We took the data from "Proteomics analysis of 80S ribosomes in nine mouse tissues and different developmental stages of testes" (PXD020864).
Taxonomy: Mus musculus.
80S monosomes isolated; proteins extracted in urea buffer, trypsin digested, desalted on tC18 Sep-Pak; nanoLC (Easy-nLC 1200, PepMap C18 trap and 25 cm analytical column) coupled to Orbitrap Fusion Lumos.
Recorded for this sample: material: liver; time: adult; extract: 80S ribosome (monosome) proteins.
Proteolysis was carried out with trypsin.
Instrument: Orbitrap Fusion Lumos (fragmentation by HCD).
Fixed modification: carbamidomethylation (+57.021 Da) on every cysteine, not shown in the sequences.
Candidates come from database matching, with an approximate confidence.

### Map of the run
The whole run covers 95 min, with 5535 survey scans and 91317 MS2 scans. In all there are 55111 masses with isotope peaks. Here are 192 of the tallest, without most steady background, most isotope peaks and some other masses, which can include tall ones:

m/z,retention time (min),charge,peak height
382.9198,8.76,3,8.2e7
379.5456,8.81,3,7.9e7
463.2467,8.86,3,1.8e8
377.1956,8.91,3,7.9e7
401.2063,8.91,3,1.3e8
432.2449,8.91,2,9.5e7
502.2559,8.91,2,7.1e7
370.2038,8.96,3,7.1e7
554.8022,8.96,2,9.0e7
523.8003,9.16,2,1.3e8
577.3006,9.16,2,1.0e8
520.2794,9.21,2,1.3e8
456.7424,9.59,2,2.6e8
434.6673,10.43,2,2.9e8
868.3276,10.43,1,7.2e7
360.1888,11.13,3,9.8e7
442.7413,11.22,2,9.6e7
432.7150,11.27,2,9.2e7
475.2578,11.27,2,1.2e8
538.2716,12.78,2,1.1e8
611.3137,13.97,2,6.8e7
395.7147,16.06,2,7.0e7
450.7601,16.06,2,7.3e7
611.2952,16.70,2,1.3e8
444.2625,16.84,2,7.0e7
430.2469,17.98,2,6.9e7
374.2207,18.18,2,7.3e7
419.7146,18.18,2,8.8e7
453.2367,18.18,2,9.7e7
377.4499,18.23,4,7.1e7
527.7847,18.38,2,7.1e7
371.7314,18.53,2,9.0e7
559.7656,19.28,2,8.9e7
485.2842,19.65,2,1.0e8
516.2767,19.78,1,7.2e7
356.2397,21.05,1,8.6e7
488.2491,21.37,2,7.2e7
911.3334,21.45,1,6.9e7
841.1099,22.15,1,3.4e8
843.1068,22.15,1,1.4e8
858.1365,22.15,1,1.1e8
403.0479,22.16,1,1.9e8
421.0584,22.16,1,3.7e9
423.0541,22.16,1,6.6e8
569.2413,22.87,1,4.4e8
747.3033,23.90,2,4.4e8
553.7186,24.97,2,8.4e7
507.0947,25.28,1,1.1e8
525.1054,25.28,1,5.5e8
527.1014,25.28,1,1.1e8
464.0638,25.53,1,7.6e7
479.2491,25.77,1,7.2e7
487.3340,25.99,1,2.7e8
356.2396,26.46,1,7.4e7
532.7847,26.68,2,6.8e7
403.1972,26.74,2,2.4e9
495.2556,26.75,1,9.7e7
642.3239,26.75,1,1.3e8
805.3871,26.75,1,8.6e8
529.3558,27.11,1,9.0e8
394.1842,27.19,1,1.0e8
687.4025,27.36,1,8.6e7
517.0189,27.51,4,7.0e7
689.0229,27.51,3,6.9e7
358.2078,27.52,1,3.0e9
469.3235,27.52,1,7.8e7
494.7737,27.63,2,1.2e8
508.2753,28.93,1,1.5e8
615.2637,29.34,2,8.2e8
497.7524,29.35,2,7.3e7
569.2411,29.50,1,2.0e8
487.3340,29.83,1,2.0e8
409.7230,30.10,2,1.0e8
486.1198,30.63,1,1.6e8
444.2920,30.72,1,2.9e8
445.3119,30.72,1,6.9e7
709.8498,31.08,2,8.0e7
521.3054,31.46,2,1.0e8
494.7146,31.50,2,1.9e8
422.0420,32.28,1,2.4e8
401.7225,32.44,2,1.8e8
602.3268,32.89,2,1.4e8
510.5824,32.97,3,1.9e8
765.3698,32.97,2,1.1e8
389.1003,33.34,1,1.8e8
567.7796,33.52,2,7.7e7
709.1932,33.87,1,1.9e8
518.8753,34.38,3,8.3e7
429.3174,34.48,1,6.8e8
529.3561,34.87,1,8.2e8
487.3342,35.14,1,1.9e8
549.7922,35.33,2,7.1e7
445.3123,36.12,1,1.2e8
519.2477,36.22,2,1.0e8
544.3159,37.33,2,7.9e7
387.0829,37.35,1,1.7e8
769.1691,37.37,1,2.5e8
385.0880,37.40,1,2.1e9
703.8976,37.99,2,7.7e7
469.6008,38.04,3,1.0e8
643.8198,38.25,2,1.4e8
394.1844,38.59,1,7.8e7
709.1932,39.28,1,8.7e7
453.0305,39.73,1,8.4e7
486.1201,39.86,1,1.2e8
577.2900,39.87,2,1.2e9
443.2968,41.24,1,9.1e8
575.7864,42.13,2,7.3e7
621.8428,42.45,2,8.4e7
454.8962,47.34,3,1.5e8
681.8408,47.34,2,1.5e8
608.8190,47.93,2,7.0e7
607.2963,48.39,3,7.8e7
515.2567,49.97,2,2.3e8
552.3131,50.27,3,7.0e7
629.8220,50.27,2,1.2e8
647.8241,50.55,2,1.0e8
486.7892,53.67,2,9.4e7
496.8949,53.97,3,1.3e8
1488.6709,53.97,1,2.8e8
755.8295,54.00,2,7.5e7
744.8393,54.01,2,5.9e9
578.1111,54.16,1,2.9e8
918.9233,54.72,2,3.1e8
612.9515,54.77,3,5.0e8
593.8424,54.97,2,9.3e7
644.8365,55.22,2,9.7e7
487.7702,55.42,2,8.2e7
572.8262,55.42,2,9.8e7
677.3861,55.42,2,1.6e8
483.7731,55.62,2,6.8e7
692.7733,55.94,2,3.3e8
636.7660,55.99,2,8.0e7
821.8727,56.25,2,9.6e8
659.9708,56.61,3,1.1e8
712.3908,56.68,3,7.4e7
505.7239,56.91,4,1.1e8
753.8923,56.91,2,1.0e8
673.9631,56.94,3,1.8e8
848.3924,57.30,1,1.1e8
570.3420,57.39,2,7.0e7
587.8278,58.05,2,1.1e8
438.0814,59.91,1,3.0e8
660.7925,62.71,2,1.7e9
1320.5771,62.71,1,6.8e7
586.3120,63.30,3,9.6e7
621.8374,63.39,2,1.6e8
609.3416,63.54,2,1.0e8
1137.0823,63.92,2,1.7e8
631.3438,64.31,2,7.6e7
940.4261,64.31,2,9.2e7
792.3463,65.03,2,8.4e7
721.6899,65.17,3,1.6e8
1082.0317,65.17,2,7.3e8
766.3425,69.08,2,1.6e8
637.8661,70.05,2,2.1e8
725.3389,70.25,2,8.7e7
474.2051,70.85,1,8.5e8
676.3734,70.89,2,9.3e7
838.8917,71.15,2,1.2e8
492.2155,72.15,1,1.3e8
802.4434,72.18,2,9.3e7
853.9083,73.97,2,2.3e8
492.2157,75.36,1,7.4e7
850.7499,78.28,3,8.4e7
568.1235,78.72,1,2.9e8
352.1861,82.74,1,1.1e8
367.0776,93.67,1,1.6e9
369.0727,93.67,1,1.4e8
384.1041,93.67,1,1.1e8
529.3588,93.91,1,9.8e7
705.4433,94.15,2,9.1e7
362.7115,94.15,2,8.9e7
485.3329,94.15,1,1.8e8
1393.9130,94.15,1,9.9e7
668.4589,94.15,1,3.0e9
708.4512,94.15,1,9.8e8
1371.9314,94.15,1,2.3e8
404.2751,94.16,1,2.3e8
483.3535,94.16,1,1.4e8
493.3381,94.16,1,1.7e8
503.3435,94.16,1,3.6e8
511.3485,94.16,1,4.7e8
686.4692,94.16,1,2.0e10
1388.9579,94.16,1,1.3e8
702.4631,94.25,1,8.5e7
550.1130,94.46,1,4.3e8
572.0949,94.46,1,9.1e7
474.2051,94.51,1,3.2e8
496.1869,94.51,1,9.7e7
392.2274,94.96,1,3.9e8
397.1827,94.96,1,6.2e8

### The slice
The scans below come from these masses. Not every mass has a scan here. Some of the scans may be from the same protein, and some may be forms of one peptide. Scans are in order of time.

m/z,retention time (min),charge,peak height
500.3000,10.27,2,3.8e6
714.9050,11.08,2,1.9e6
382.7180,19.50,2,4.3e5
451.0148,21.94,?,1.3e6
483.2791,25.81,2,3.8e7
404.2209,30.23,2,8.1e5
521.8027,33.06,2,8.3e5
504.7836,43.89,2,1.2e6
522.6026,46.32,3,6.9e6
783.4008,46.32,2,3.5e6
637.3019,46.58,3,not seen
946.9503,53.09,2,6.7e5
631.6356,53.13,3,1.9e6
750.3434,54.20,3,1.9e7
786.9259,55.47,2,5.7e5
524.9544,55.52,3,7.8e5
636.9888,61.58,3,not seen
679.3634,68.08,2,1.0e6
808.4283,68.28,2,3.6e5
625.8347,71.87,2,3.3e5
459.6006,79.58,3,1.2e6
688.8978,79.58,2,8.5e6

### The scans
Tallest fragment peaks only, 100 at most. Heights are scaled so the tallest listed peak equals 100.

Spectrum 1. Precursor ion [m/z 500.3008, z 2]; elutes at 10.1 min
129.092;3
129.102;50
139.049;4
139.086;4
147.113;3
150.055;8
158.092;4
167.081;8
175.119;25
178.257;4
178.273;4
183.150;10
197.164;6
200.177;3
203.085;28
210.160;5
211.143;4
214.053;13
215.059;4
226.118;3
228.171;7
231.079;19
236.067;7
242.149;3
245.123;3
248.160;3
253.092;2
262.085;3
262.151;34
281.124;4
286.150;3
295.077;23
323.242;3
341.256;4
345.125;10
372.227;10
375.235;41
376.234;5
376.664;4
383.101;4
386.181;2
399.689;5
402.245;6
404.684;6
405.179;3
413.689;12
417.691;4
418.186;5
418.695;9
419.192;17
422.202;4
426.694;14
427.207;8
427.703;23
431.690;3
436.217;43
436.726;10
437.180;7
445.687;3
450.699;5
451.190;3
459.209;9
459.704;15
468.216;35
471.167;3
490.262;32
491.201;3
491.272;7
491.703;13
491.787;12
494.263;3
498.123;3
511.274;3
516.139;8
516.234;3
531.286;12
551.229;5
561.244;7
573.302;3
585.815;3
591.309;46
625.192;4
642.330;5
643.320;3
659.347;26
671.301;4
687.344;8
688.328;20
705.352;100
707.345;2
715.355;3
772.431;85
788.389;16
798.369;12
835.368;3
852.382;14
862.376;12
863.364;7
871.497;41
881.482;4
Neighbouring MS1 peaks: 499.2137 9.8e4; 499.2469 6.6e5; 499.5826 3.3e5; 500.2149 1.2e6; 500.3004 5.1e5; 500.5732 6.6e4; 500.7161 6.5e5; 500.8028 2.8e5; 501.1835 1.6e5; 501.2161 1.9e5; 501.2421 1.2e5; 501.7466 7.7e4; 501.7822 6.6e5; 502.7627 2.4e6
Peptide: KVLQEVQR
Chance of being right: 99%
Protein: Thiol S-methyltransferase TMT1B (Tmt1b, Q9DD20)
Fragment assignments: y1 at 175.119, y3 at 402.245, y4 at 531.286, y5 at 659.347, y6 at 772.431, y7 at 871.497, b2 at 228.171, b3 at 341.256, y1-NH3 at 158.092, y2-NH3 at 286.150, b2-H2O at 210.160, b2-NH3 at 211.143, b3-H2O at 323.242, a2 at 200.177, precursor-NH3(2+) at 491.787
Further peaks fit a co-eluting peptide: M[Oxidation]M[Oxidation]NTDLSR/2 at m/z 500.22, with y2 at 262.151, b2 at 295.077, y3 at 375.235, y4 at 490.262, y5 at 591.309, b5 at 625.192, y6 at 705.352, y7 at 852.382

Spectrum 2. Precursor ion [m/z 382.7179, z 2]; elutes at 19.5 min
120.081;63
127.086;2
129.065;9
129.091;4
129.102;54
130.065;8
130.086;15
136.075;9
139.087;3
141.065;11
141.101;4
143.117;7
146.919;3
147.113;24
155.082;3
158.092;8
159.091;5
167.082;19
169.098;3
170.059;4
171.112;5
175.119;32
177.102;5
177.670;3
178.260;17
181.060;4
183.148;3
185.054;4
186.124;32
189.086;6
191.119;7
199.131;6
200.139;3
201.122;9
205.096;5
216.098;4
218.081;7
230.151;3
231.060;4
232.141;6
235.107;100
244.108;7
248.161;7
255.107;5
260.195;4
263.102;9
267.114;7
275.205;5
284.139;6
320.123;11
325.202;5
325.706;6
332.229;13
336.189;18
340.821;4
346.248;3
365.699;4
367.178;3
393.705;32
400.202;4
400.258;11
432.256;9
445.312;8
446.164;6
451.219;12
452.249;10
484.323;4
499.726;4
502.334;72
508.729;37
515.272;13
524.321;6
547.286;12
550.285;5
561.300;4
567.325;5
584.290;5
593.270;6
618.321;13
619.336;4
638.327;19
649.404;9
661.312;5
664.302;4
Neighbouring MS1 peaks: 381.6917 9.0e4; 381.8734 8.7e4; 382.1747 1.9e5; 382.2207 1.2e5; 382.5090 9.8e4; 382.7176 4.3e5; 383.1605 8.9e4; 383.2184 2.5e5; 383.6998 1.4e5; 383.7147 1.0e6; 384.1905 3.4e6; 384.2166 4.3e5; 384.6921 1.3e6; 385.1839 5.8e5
Peptide: DFGLGKK
Chance of being right: 99%
Protein: Cytochrome P450 2D26 (Cyp2d26, Q8CIM7)
Fragment assignments: y1 at 147.113, y2 at 275.205, y3 at 332.229, y4 at 445.312, y5 at 502.334, y6 at 649.404, y6(2+) at 325.202, b2 at 263.102, b3 at 320.123, b6 at 618.321, y1-H2O at 129.102, y1-NH3 at 130.086, a2 at 235.107, Imm-F at 120.081

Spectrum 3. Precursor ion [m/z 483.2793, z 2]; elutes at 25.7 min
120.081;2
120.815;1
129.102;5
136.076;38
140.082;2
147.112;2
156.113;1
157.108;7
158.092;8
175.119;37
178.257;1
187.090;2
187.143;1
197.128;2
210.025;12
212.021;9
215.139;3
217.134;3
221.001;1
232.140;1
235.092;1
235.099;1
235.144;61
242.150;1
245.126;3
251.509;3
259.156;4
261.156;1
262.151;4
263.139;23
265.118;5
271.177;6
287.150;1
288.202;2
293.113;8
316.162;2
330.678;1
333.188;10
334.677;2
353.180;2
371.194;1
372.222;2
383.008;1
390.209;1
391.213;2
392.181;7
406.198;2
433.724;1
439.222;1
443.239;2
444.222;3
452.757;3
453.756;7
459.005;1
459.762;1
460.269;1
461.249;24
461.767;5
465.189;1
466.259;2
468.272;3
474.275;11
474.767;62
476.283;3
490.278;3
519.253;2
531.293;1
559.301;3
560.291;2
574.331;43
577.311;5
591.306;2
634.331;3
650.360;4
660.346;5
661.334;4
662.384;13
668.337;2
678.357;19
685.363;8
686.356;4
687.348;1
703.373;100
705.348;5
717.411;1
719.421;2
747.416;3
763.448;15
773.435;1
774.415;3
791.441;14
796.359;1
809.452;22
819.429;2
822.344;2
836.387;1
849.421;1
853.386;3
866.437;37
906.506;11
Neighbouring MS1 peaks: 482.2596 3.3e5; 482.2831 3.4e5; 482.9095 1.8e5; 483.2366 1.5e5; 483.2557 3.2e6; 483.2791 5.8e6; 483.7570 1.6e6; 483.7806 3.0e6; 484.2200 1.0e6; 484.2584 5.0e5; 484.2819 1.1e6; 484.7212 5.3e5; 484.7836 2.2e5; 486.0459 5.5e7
Peptide: RFSVSTLR
Chance of being right: 99%
Protein: Cytochrome P450 2D26 (Cyp2d26, Q8CIM7) (or a close relative)
Fragment assignments: y1 at 175.119, y2 at 288.202, y4 at 476.283, y6 at 662.384, y7 at 809.452, b3 at 391.213, b4 at 490.278, b5 at 577.311, b6 at 678.357, b7 at 791.441, y1-H2O at 157.108, y1-NH3 at 158.092, y2-NH3 at 271.177, y3-NH3 at 372.222, b2-NH3 at 287.150, b5-H2O at 559.301, b6-H2O at 660.346, b6-NH3 at 661.334, b6-H2O(2+) at 330.678, b7-H2O at 773.435, b7-NH3 at 774.415, a6 at 650.360, a7 at 763.448, precursor-H2O(2+) at 474.275, precursor-NH3(2+) at 474.767, Imm-F at 120.081
Further peaks fit a co-eluting peptide: VYELQASR/2 at m/z 483.26, with y2 at 262.151, b2 at 263.139, y3 at 333.188, b3 at 392.181, y4 at 461.249, y5 at 574.331, y6 at 703.373, y7 at 866.437

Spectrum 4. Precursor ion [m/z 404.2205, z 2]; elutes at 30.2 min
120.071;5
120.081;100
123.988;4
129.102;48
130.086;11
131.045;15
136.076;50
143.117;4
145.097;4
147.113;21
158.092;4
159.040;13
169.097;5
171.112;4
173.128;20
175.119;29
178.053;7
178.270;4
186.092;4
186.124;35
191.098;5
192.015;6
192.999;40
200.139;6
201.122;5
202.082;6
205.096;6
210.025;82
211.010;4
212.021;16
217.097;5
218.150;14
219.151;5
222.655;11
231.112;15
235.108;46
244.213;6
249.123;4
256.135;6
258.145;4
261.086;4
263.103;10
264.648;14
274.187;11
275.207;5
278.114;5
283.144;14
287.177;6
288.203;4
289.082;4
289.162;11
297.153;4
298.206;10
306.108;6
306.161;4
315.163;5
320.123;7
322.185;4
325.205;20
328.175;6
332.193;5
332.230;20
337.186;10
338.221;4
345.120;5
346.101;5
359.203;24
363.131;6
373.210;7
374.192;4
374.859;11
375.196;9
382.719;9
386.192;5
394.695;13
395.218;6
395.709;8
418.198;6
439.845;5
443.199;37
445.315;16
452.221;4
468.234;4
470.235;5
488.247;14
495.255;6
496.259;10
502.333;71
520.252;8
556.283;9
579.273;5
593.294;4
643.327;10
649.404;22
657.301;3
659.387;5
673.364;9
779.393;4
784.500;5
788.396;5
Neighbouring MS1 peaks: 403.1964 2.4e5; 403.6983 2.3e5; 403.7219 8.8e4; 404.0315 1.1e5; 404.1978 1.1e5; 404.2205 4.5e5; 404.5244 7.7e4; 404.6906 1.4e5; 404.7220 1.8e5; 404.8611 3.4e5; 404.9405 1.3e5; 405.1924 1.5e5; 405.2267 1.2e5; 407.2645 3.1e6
Relative to scan 2, the neutral mass is about 43.01 Da heavier. Shared peaks include that scan's y1, y2, y3, y4, y5, y6 and y6(2+). Moved by the same mass: that scan's b2 to 306.108, b3 to 363.131.
Peptide: [Carbamyl]-DFGLGKK
Chance of being right: 80%
Protein: Cytochrome P450 2D26 (Cyp2d26, Q8CIM7), if the peptide is right
Fragment assignments: y1 at 147.113, y2 at 275.207, y3 at 332.230, y4 at 445.315, y5 at 502.333, y6 at 649.404, y6(2+) at 325.205, b1 at 159.040, b2 at 306.108, b3 at 363.131, y1-H2O at 129.102, y1-NH3 at 130.086, b3-H2O at 345.120, b6-H2O at 643.327, a1 at 131.045, a2 at 278.114, precursor-H2O(2+) at 395.218, precursor-NH3(2+) at 395.709, Imm-F at 120.081

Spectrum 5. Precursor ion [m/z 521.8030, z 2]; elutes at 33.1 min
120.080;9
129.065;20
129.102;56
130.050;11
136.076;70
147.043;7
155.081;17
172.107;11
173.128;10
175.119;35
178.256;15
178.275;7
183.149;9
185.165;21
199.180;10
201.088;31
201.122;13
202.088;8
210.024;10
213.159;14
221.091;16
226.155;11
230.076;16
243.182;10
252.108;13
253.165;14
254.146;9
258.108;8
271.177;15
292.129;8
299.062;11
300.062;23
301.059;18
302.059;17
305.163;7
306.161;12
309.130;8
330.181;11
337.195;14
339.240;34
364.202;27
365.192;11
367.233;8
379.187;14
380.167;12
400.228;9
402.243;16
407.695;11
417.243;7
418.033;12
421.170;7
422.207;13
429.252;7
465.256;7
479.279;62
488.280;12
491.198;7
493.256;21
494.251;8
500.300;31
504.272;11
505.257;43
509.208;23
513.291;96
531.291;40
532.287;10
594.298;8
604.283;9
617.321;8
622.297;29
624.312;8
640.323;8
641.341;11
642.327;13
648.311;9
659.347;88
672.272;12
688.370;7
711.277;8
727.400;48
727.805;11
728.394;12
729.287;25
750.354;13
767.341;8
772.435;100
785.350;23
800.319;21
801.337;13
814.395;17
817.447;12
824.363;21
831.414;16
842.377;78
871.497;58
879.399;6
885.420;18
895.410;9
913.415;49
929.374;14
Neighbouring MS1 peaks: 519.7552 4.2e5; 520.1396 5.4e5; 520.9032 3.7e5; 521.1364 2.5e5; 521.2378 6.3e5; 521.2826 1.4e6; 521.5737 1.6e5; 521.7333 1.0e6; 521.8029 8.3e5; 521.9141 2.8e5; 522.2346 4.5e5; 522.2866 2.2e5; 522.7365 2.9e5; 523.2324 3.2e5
Compared with scan 1, the neutral mass is about 43.00 Da heavier. Shared peaks include scan 1's y1, y3, y4, y5, y6 and y7. Moved by the same mass: scan 1's b2 to 271.177.
Peptide: [Carbamyl]-KVLQEVQR
Chance of being right: 85%
Other candidates: K[Carbamyl]VLQEVQR (5%)
Localization is not certain.
Protein: Thiol S-methyltransferase TMT1B (Tmt1b, Q9DD20)
Fragment assignments, taking the likeliest candidate: y1 at 175.119, y3 at 402.243, y4 at 531.291, y5 at 659.347, y5(2+) at 330.181, y6 at 772.435, y7 at 871.497, b1 at 172.107, b2 at 271.177, y5-H2O at 641.341, y5-NH3 at 642.327, b2-H2O at 253.165, b2-NH3 at 254.146, b3-NH3 at 367.233, a2 at 243.182, precursor-NH3(2+) at 513.291

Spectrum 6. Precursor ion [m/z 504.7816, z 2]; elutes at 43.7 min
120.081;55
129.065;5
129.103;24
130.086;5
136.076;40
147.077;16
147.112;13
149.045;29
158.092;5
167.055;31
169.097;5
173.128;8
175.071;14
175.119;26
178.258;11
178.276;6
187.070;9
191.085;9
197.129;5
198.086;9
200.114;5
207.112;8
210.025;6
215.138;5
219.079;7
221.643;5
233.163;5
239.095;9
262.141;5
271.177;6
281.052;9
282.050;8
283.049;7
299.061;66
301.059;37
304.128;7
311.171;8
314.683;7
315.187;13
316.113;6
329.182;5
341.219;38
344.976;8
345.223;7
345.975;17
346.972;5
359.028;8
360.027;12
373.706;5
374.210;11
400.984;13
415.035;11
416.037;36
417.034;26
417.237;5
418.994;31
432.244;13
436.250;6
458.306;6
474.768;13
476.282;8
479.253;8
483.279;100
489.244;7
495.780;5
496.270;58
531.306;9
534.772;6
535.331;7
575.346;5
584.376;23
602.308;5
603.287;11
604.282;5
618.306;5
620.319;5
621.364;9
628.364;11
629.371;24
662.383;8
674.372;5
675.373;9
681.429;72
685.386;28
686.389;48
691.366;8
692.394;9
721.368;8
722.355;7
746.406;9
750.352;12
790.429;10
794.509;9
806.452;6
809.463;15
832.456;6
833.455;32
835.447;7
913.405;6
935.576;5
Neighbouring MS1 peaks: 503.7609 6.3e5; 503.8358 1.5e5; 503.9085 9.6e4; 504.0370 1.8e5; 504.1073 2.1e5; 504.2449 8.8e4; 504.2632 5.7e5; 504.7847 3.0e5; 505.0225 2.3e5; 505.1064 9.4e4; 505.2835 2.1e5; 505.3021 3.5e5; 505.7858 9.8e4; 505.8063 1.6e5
Against scan 3, the neutral mass is about 43.00 Da heavier. Recurring here: that scan's y1, y4, y6 and y7. Shifted by that mass: that scan's b5 to 620.319, b6 to 721.368.
Peptide: [Carbamyl]-RFSVSTLR
Chance of being right: 65%
Protein: Cytochrome P450 2D26 (Cyp2d26, Q8CIM7) (or a close relative), if the peptide is right
Fragment assignments: y1 at 175.119, y4 at 476.282, y5 at 575.346, y6 at 662.383, y7 at 809.463, b1 at 200.114, b5 at 620.319, b6 at 721.368, y1-NH3 at 158.092, y2-NH3 at 271.177, b5-H2O at 602.308, b5-NH3 at 603.287, precursor-H2O(2+) at 495.780, precursor-NH3(2+) at 496.270, Imm-F at 120.081

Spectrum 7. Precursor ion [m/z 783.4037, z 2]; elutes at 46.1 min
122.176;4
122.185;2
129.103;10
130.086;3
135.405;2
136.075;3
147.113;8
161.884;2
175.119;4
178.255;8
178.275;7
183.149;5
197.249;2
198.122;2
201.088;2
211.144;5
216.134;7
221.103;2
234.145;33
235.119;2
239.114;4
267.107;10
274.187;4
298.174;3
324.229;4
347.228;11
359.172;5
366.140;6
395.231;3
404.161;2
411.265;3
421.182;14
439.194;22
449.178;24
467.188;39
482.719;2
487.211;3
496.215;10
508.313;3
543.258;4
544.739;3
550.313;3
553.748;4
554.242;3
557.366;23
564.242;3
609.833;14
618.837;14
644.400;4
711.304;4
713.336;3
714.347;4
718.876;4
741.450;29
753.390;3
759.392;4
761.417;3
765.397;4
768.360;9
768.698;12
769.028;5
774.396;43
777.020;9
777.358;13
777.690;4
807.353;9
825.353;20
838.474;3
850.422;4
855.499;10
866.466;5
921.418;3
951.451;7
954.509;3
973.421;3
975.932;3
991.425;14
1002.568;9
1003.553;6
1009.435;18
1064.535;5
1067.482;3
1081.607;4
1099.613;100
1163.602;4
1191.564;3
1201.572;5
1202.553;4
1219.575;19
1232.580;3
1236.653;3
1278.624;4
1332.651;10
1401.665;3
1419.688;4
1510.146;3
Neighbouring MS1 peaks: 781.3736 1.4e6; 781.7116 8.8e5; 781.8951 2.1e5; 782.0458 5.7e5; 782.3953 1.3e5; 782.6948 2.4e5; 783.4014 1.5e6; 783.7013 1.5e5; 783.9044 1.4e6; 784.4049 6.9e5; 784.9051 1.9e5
Peptide: EAEHPFNPSPLLSK
Chance of being right: 99%
Protein: Cytochrome P450 2D26 (Cyp2d26, Q8CIM7)
Fragment assignments: y1 at 147.113, y2 at 234.145, y3 at 347.228, y5 at 557.366, y6 at 644.400, y7 at 741.450, y8 at 855.499, y9 at 1002.568, y10 at 1099.613, y10(2+) at 550.313, y11(2+) at 618.837, y13(2+) at 718.876, b2 at 201.088, b4 at 467.188, b5 at 564.242, b6 at 711.304, b7 at 825.353, b9 at 1009.435, b10(2+) at 553.748, b11 at 1219.575, b12 at 1332.651, b13 at 1419.688, y1-H2O at 129.103, y1-NH3 at 130.086, y2-H2O at 216.134, y8-NH3 at 838.474, y10-H2O at 1081.607, y11-H2O(2+) at 609.833, b4-H2O at 449.178, b7-H2O at 807.353, b9-H2O at 991.425, b9-H2O(2+) at 496.215, b10-H2O(2+) at 544.739, b11-H2O at 1201.572, b11-NH3 at 1202.553, b13-H2O at 1401.665, a4 at 439.194, precursor-H2O(2+) at 774.396, internal PL-CO at 183.149, internal PL at 211.144, internal HP at 235.119, internal EH-CO at 239.114, internal EH at 267.107, internal SPL at 298.174, internal PLL at 324.229, internal PFN at 359.172, internal PSPL at 395.231, internal PSPLL at 508.313, internal PFNPS at 543.258

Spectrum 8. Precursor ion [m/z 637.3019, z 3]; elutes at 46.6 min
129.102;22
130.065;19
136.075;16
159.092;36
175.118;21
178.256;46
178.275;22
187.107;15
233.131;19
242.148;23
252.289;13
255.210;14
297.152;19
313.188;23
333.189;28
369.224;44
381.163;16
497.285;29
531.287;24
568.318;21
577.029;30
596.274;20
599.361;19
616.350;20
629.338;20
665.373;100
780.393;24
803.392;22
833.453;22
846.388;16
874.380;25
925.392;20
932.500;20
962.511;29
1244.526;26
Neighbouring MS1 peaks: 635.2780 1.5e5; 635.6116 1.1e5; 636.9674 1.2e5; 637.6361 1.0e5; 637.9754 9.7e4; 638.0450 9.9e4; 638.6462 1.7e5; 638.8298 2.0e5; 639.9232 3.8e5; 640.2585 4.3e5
Peptide: M[Oxidation]LIEHDSTWDPAQPPR via the M+1 peak
Chance of being right: 90%
Protein: a variant or close relative of Cytochrome P450 2D26 (Cyp2d26, Q8CIM7)
Fragment assignments: y1 at 175.118, y3 at 369.224, y4 at 497.285, y5 at 568.318, y6 at 665.373, y6(2+) at 333.189, y7 at 780.393, b10 at 1244.526, a2 at 233.131, Imm-W at 159.092

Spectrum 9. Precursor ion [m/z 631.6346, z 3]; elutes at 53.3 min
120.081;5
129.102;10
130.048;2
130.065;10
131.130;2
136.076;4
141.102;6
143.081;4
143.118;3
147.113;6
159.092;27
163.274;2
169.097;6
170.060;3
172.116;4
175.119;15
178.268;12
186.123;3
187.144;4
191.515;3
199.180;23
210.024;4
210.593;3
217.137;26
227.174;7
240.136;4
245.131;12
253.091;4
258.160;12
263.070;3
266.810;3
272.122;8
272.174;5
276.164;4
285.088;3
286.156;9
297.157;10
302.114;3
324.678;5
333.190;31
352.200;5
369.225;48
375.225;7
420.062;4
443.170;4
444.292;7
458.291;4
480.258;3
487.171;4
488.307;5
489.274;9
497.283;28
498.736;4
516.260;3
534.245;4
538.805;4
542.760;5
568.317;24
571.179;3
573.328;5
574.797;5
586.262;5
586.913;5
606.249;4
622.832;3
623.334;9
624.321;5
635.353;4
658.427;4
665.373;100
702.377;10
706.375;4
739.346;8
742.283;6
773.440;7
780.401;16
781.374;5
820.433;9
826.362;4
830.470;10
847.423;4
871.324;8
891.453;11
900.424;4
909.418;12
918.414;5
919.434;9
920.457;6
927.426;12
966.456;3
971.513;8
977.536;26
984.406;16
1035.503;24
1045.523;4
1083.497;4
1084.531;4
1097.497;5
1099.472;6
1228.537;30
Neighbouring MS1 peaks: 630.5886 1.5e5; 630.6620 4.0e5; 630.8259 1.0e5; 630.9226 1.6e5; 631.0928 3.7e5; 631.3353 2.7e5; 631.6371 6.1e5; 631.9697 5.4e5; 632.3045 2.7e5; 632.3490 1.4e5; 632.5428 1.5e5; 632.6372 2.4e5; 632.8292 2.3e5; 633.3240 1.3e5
Peptide: MLIEHDSTWDPAQPPR
Chance of being right: 99%
Protein: a variant or close relative of Cytochrome P450 2D26 (Cyp2d26, Q8CIM7)
Fragment assignments: y1 at 175.119, y2 at 272.174, y3 at 369.225, y4 at 497.283, y5 at 568.317, y6 at 665.373, y6(2+) at 333.190, y7 at 780.401, b2 at 245.131, b5 at 624.321, b6 at 739.346, b8 at 927.426, b10 at 1228.537, y3-NH3 at 352.200, y4-NH3 at 480.258, y6-NH3(2+) at 324.678, b8-H2O at 909.418, a2 at 217.137, internal PA-CO at 141.102, internal PA at 169.097, internal LI-CO at 199.180, internal LI at 227.174, internal HD at 253.091, internal PAQ at 297.157, internal WD at 302.114, Imm-W at 159.092

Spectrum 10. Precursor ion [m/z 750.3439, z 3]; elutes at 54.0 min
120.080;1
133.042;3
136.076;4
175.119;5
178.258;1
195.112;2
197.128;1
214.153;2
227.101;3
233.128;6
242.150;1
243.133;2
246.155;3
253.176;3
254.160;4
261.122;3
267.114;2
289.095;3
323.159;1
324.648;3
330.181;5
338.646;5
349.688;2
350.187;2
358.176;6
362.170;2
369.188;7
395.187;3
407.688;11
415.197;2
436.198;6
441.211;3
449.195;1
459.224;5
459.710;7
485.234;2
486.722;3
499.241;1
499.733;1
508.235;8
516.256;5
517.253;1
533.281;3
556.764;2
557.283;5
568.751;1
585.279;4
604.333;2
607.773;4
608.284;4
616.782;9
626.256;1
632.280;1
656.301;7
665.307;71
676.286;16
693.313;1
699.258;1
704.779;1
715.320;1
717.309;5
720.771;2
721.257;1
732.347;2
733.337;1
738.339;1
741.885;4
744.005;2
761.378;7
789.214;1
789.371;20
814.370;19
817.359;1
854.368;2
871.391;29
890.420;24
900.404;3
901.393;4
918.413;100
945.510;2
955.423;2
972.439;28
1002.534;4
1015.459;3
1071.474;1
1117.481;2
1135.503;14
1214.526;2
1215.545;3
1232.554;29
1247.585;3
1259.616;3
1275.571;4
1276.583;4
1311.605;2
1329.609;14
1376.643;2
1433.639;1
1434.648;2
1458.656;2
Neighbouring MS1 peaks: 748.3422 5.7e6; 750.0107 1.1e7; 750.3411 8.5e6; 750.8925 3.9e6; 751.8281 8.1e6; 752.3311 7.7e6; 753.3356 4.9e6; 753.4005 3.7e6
Peptide: unknown

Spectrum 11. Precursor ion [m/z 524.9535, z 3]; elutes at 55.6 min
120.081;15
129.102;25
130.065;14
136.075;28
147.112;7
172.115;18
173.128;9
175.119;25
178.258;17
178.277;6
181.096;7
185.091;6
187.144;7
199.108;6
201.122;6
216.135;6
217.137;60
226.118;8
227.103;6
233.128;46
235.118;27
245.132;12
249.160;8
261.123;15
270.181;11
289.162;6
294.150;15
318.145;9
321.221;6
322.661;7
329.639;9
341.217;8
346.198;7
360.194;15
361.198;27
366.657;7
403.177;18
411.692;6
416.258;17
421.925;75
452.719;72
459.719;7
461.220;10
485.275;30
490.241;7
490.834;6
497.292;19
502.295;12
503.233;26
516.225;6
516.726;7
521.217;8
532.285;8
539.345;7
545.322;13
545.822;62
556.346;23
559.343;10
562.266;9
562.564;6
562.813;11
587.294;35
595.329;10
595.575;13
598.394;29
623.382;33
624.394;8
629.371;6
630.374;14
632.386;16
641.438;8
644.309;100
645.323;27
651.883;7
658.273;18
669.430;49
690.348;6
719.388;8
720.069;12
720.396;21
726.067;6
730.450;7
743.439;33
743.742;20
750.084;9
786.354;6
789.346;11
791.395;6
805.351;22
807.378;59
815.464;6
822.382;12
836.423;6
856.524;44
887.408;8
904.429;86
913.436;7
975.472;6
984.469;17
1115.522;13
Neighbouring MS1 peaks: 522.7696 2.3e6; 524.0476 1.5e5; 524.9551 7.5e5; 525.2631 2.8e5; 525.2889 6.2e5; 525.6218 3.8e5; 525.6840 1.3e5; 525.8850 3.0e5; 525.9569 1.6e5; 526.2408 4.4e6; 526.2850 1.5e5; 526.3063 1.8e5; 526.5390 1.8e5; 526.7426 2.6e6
Peptide: SKGVILAPYGPEWR
Chance of being right: 99%
Protein: Cytochrome P450 2D26 (Cyp2d26, Q8CIM7)
Fragment assignments: y1 at 175.119, y2 at 361.198, y3 at 490.241, y4 at 587.294, y4(2+) at 294.150, y5 at 644.309, y5(2+) at 322.661, y6 at 807.378, y7 at 904.429, y7(2+) at 452.719, y8 at 975.472, b2 at 216.135, b6 at 598.394, b7 at 669.430, y7-NH3 at 887.408, b2-NH3 at 199.108, b10-NH3(2+) at 485.275, a7 at 641.438, internal GVI at 270.181, internal PYG at 318.145, Imm-Y at 136.075

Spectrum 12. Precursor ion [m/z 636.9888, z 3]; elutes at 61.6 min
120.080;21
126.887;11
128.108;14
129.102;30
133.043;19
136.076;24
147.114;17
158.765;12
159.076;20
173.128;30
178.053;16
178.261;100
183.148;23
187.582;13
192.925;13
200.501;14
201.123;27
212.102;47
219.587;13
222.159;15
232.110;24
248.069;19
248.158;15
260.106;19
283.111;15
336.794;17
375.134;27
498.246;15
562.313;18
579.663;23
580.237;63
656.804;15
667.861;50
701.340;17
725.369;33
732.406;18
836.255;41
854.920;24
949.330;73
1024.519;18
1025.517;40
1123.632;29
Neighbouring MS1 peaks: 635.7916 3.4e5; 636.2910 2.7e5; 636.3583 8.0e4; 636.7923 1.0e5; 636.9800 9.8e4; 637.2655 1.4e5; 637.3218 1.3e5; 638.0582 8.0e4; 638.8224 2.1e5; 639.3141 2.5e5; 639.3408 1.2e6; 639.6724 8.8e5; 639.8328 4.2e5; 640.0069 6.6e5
Peptide: VTCVDPNPNFEKFLTK
Chance of being right: 90%
Protein: Thiol S-methyltransferase TMT1B (Tmt1b, Q9DD20)
Fragment assignments: y1 at 147.114, y2 at 248.158, y9 at 1123.632, y9(2+) at 562.313, y11(2+) at 667.861, y12(2+) at 725.369, y14(2+) at 854.920, b2 at 201.123, b12(2+) at 701.340, y1-H2O at 129.102, a2 at 173.128, internal CVD at 375.134, Imm-F at 120.080, Imm-C(cam) at 133.043

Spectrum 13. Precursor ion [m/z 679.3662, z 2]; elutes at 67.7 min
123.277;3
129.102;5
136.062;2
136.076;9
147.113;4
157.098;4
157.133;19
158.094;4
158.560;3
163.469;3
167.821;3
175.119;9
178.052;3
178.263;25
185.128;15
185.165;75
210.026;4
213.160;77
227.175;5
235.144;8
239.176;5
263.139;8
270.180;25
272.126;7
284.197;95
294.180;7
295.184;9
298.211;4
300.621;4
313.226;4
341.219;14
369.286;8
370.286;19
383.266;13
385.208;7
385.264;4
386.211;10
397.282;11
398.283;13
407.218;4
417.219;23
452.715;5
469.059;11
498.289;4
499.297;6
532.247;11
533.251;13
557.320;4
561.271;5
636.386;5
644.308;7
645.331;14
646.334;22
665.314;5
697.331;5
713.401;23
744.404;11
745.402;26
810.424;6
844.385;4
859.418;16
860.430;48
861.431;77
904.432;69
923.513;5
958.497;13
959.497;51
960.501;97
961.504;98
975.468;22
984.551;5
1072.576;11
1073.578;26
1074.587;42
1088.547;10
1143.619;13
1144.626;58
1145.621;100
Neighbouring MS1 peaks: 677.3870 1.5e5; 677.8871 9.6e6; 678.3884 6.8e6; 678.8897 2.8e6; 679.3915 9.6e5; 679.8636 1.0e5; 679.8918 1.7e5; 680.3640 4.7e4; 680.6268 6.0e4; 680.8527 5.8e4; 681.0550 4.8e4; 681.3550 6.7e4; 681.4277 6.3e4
Relative to scan 11, the neutral mass is about 215.12 Da lighter. Recurring here: that scan's y1, y5, y7, y7(2+) and y8. Shifted by that mass: scan 11's b6 to 383.266 (b4 here).
Peptide: GVILAPYGPEWR
Chance of being right: 90%
Protein: Cytochrome P450 2D26 (Cyp2d26, Q8CIM7)
Fragment assignments: y1 at 175.119, y5 at 644.308, y7 at 904.432, y7(2+) at 452.715, y8 at 975.468, y9 at 1088.547, b2 at 157.098, b3 at 270.180, b4 at 383.266, y1-NH3 at 158.094, a2 at 129.102, Imm-Y at 136.076
Further peaks fit a co-eluting peptide: LVAIVDVIDQNR/2 at m/z 677.89, with b2 at 213.160, b3 at 284.197, b4 at 397.282, y3 at 417.219, y4 at 532.247, y5 at 645.331, y8 at 958.497

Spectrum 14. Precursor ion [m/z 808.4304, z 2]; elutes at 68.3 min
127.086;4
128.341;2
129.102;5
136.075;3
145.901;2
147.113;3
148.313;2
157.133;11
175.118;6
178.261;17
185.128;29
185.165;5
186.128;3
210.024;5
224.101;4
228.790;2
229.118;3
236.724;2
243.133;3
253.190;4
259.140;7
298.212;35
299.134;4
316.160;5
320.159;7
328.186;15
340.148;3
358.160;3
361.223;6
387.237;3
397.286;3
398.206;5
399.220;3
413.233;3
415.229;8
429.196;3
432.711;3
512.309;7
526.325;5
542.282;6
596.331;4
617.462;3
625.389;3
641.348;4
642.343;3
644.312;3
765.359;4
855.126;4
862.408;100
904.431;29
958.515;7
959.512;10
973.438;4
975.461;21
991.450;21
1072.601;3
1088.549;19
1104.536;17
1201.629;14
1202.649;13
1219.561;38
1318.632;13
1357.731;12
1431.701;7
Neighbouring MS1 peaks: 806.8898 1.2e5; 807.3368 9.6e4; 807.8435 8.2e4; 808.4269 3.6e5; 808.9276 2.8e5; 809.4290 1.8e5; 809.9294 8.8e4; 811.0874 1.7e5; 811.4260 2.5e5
Relative to scan 11, this peptide measures about 43.01 Da heavier. Shared peaks include scan 11's y1, y5, y7 and y8. Moved by the same mass: that scan's b2 to 259.140.
Peptide: [Carbamyl]-SKGVILAPYGPEWR
Chance of being right: 50%
Other candidates: SK[Carbamyl]GVILAPYGPEWR (30%)
Localization is not certain.
Protein: Cytochrome P450 2D26 (Cyp2d26, Q8CIM7)
Fragment assignments, taking the likeliest candidate: y1 at 175.118, y5 at 644.312, y7 at 904.431, y8 at 975.461, y9 at 1088.549, y10 at 1201.629, y12 at 1357.731, b2 at 259.140, b3 at 316.160, b4 at 415.229, y11-NH3(2+) at 642.343, b3-NH3 at 299.134, b4-NH3 at 398.206, a4 at 387.237, internal ILA at 298.212, Imm-Y at 136.075

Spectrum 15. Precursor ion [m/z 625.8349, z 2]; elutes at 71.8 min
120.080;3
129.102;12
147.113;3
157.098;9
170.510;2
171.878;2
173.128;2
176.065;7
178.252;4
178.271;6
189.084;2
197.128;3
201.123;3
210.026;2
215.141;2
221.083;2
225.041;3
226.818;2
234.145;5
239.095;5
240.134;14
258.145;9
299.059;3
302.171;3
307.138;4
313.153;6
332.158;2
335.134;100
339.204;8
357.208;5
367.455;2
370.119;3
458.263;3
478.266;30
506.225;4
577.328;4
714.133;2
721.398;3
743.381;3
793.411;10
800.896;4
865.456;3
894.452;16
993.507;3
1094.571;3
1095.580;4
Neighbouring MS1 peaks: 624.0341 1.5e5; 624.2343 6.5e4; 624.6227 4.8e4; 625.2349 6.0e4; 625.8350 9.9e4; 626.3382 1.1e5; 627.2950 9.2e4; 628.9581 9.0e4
Peptide: [Carbamyl]-ITVTSEVPFSK
Chance of being right: 90%
Protein: Large ribosomal subunit protein eL22 (Rpl22, P67984)
Fragment assignments: y1 at 147.113, y2 at 234.145, y4 at 478.266, y5 at 577.328, y7 at 793.411, y8 at 894.452, y9 at 993.507, y10 at 1094.571, b1 at 157.098, b2 at 258.145, b3 at 357.208, b4 at 458.263, b2-H2O at 240.134, b3-H2O at 339.204, a1 at 129.102, internal TV-CO at 173.128, internal VP at 197.128, internal TV at 201.123, internal TVT at 302.171, internal PFS at 332.158, Imm-F at 120.080

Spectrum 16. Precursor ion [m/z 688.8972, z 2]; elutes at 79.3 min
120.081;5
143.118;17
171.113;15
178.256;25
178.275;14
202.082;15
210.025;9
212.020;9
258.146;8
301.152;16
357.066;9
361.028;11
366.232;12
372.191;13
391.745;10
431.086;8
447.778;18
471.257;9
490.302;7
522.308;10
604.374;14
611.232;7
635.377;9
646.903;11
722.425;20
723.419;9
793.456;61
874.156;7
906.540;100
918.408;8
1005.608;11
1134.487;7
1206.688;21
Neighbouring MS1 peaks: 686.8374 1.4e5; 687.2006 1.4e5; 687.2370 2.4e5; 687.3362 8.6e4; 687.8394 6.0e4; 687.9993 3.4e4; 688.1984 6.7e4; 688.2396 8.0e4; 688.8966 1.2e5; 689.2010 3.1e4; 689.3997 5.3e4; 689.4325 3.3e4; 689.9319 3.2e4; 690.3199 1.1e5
Peptide: AVSNVIASLIYAR
Chance of being right: 99%
Protein: Cytochrome P450 2D26 (Cyp2d26, Q8CIM7)
Fragment assignments: y4 at 522.308, y6 at 722.425, y7 at 793.456, y8 at 906.540, y9 at 1005.608, y11 at 1206.688, b2 at 171.113, b3 at 258.146, b4 at 372.191, b5 at 471.257, a2 at 143.118, internal SN at 202.082, internal VSN at 301.152

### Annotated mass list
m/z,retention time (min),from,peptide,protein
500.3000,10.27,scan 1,KVLQEVQR,Tmt1b
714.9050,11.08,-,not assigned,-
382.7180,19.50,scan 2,DFGLGKK,Cyp2d26
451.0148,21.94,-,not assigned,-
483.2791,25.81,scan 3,RFSVSTLR,Cyp2d26 (or a close relative)
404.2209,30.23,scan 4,[Carbamyl]-DFGLGKK (uncertain),"Cyp2d26, if the peptide is right"
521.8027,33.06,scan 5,[Carbamyl]-KVLQEVQR (site uncertain),Tmt1b
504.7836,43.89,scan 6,[Carbamyl]-RFSVSTLR (uncertain),"Cyp2d26 (or a close relative), if the peptide is right"
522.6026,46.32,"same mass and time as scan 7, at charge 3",EAEHPFNPSPLLSK,Cyp2d26
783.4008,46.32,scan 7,EAEHPFNPSPLLSK,Cyp2d26
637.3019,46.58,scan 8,M[Oxidation]LIEHDSTWDPAQPPR via the M+1 peak,a variant or close relative of Cyp2d26
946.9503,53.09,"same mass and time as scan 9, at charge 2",MLIEHDSTWDPAQPPR,a variant or close relative of Cyp2d26
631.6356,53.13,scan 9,MLIEHDSTWDPAQPPR,a variant or close relative of Cyp2d26
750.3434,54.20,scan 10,not assigned,-
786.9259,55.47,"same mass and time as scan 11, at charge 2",SKGVILAPYGPEWR,Cyp2d26
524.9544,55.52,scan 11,SKGVILAPYGPEWR,Cyp2d26
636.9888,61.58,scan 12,VTCVDPNPNFEKFLTK,Tmt1b
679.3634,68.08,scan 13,GVILAPYGPEWR,Cyp2d26
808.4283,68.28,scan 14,[Carbamyl]-SKGVILAPYGPEWR (site uncertain),Cyp2d26
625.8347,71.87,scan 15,[Carbamyl]-ITVTSEVPFSK,Rpl22
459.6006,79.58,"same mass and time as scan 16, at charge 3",AVSNVIASLIYAR,Cyp2d26
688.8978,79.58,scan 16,AVSNVIASLIYAR,Cyp2d26

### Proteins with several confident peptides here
- Scans 1, 5 and 12: 2 peptides of Thiol S-methyltransferase TMT1B (Tmt1b, Q9DD20). These scans cover residues 94-109 and 155-162 of its 244 residues.
- Scans 2, 3, 7, 8, 9, 11, 13, 14 and 16: 7 peptides of Cytochrome P450 2D26 (Cyp2d26, Q8CIM7) or of its close relatives. Scans 4 and 6 may belong here too.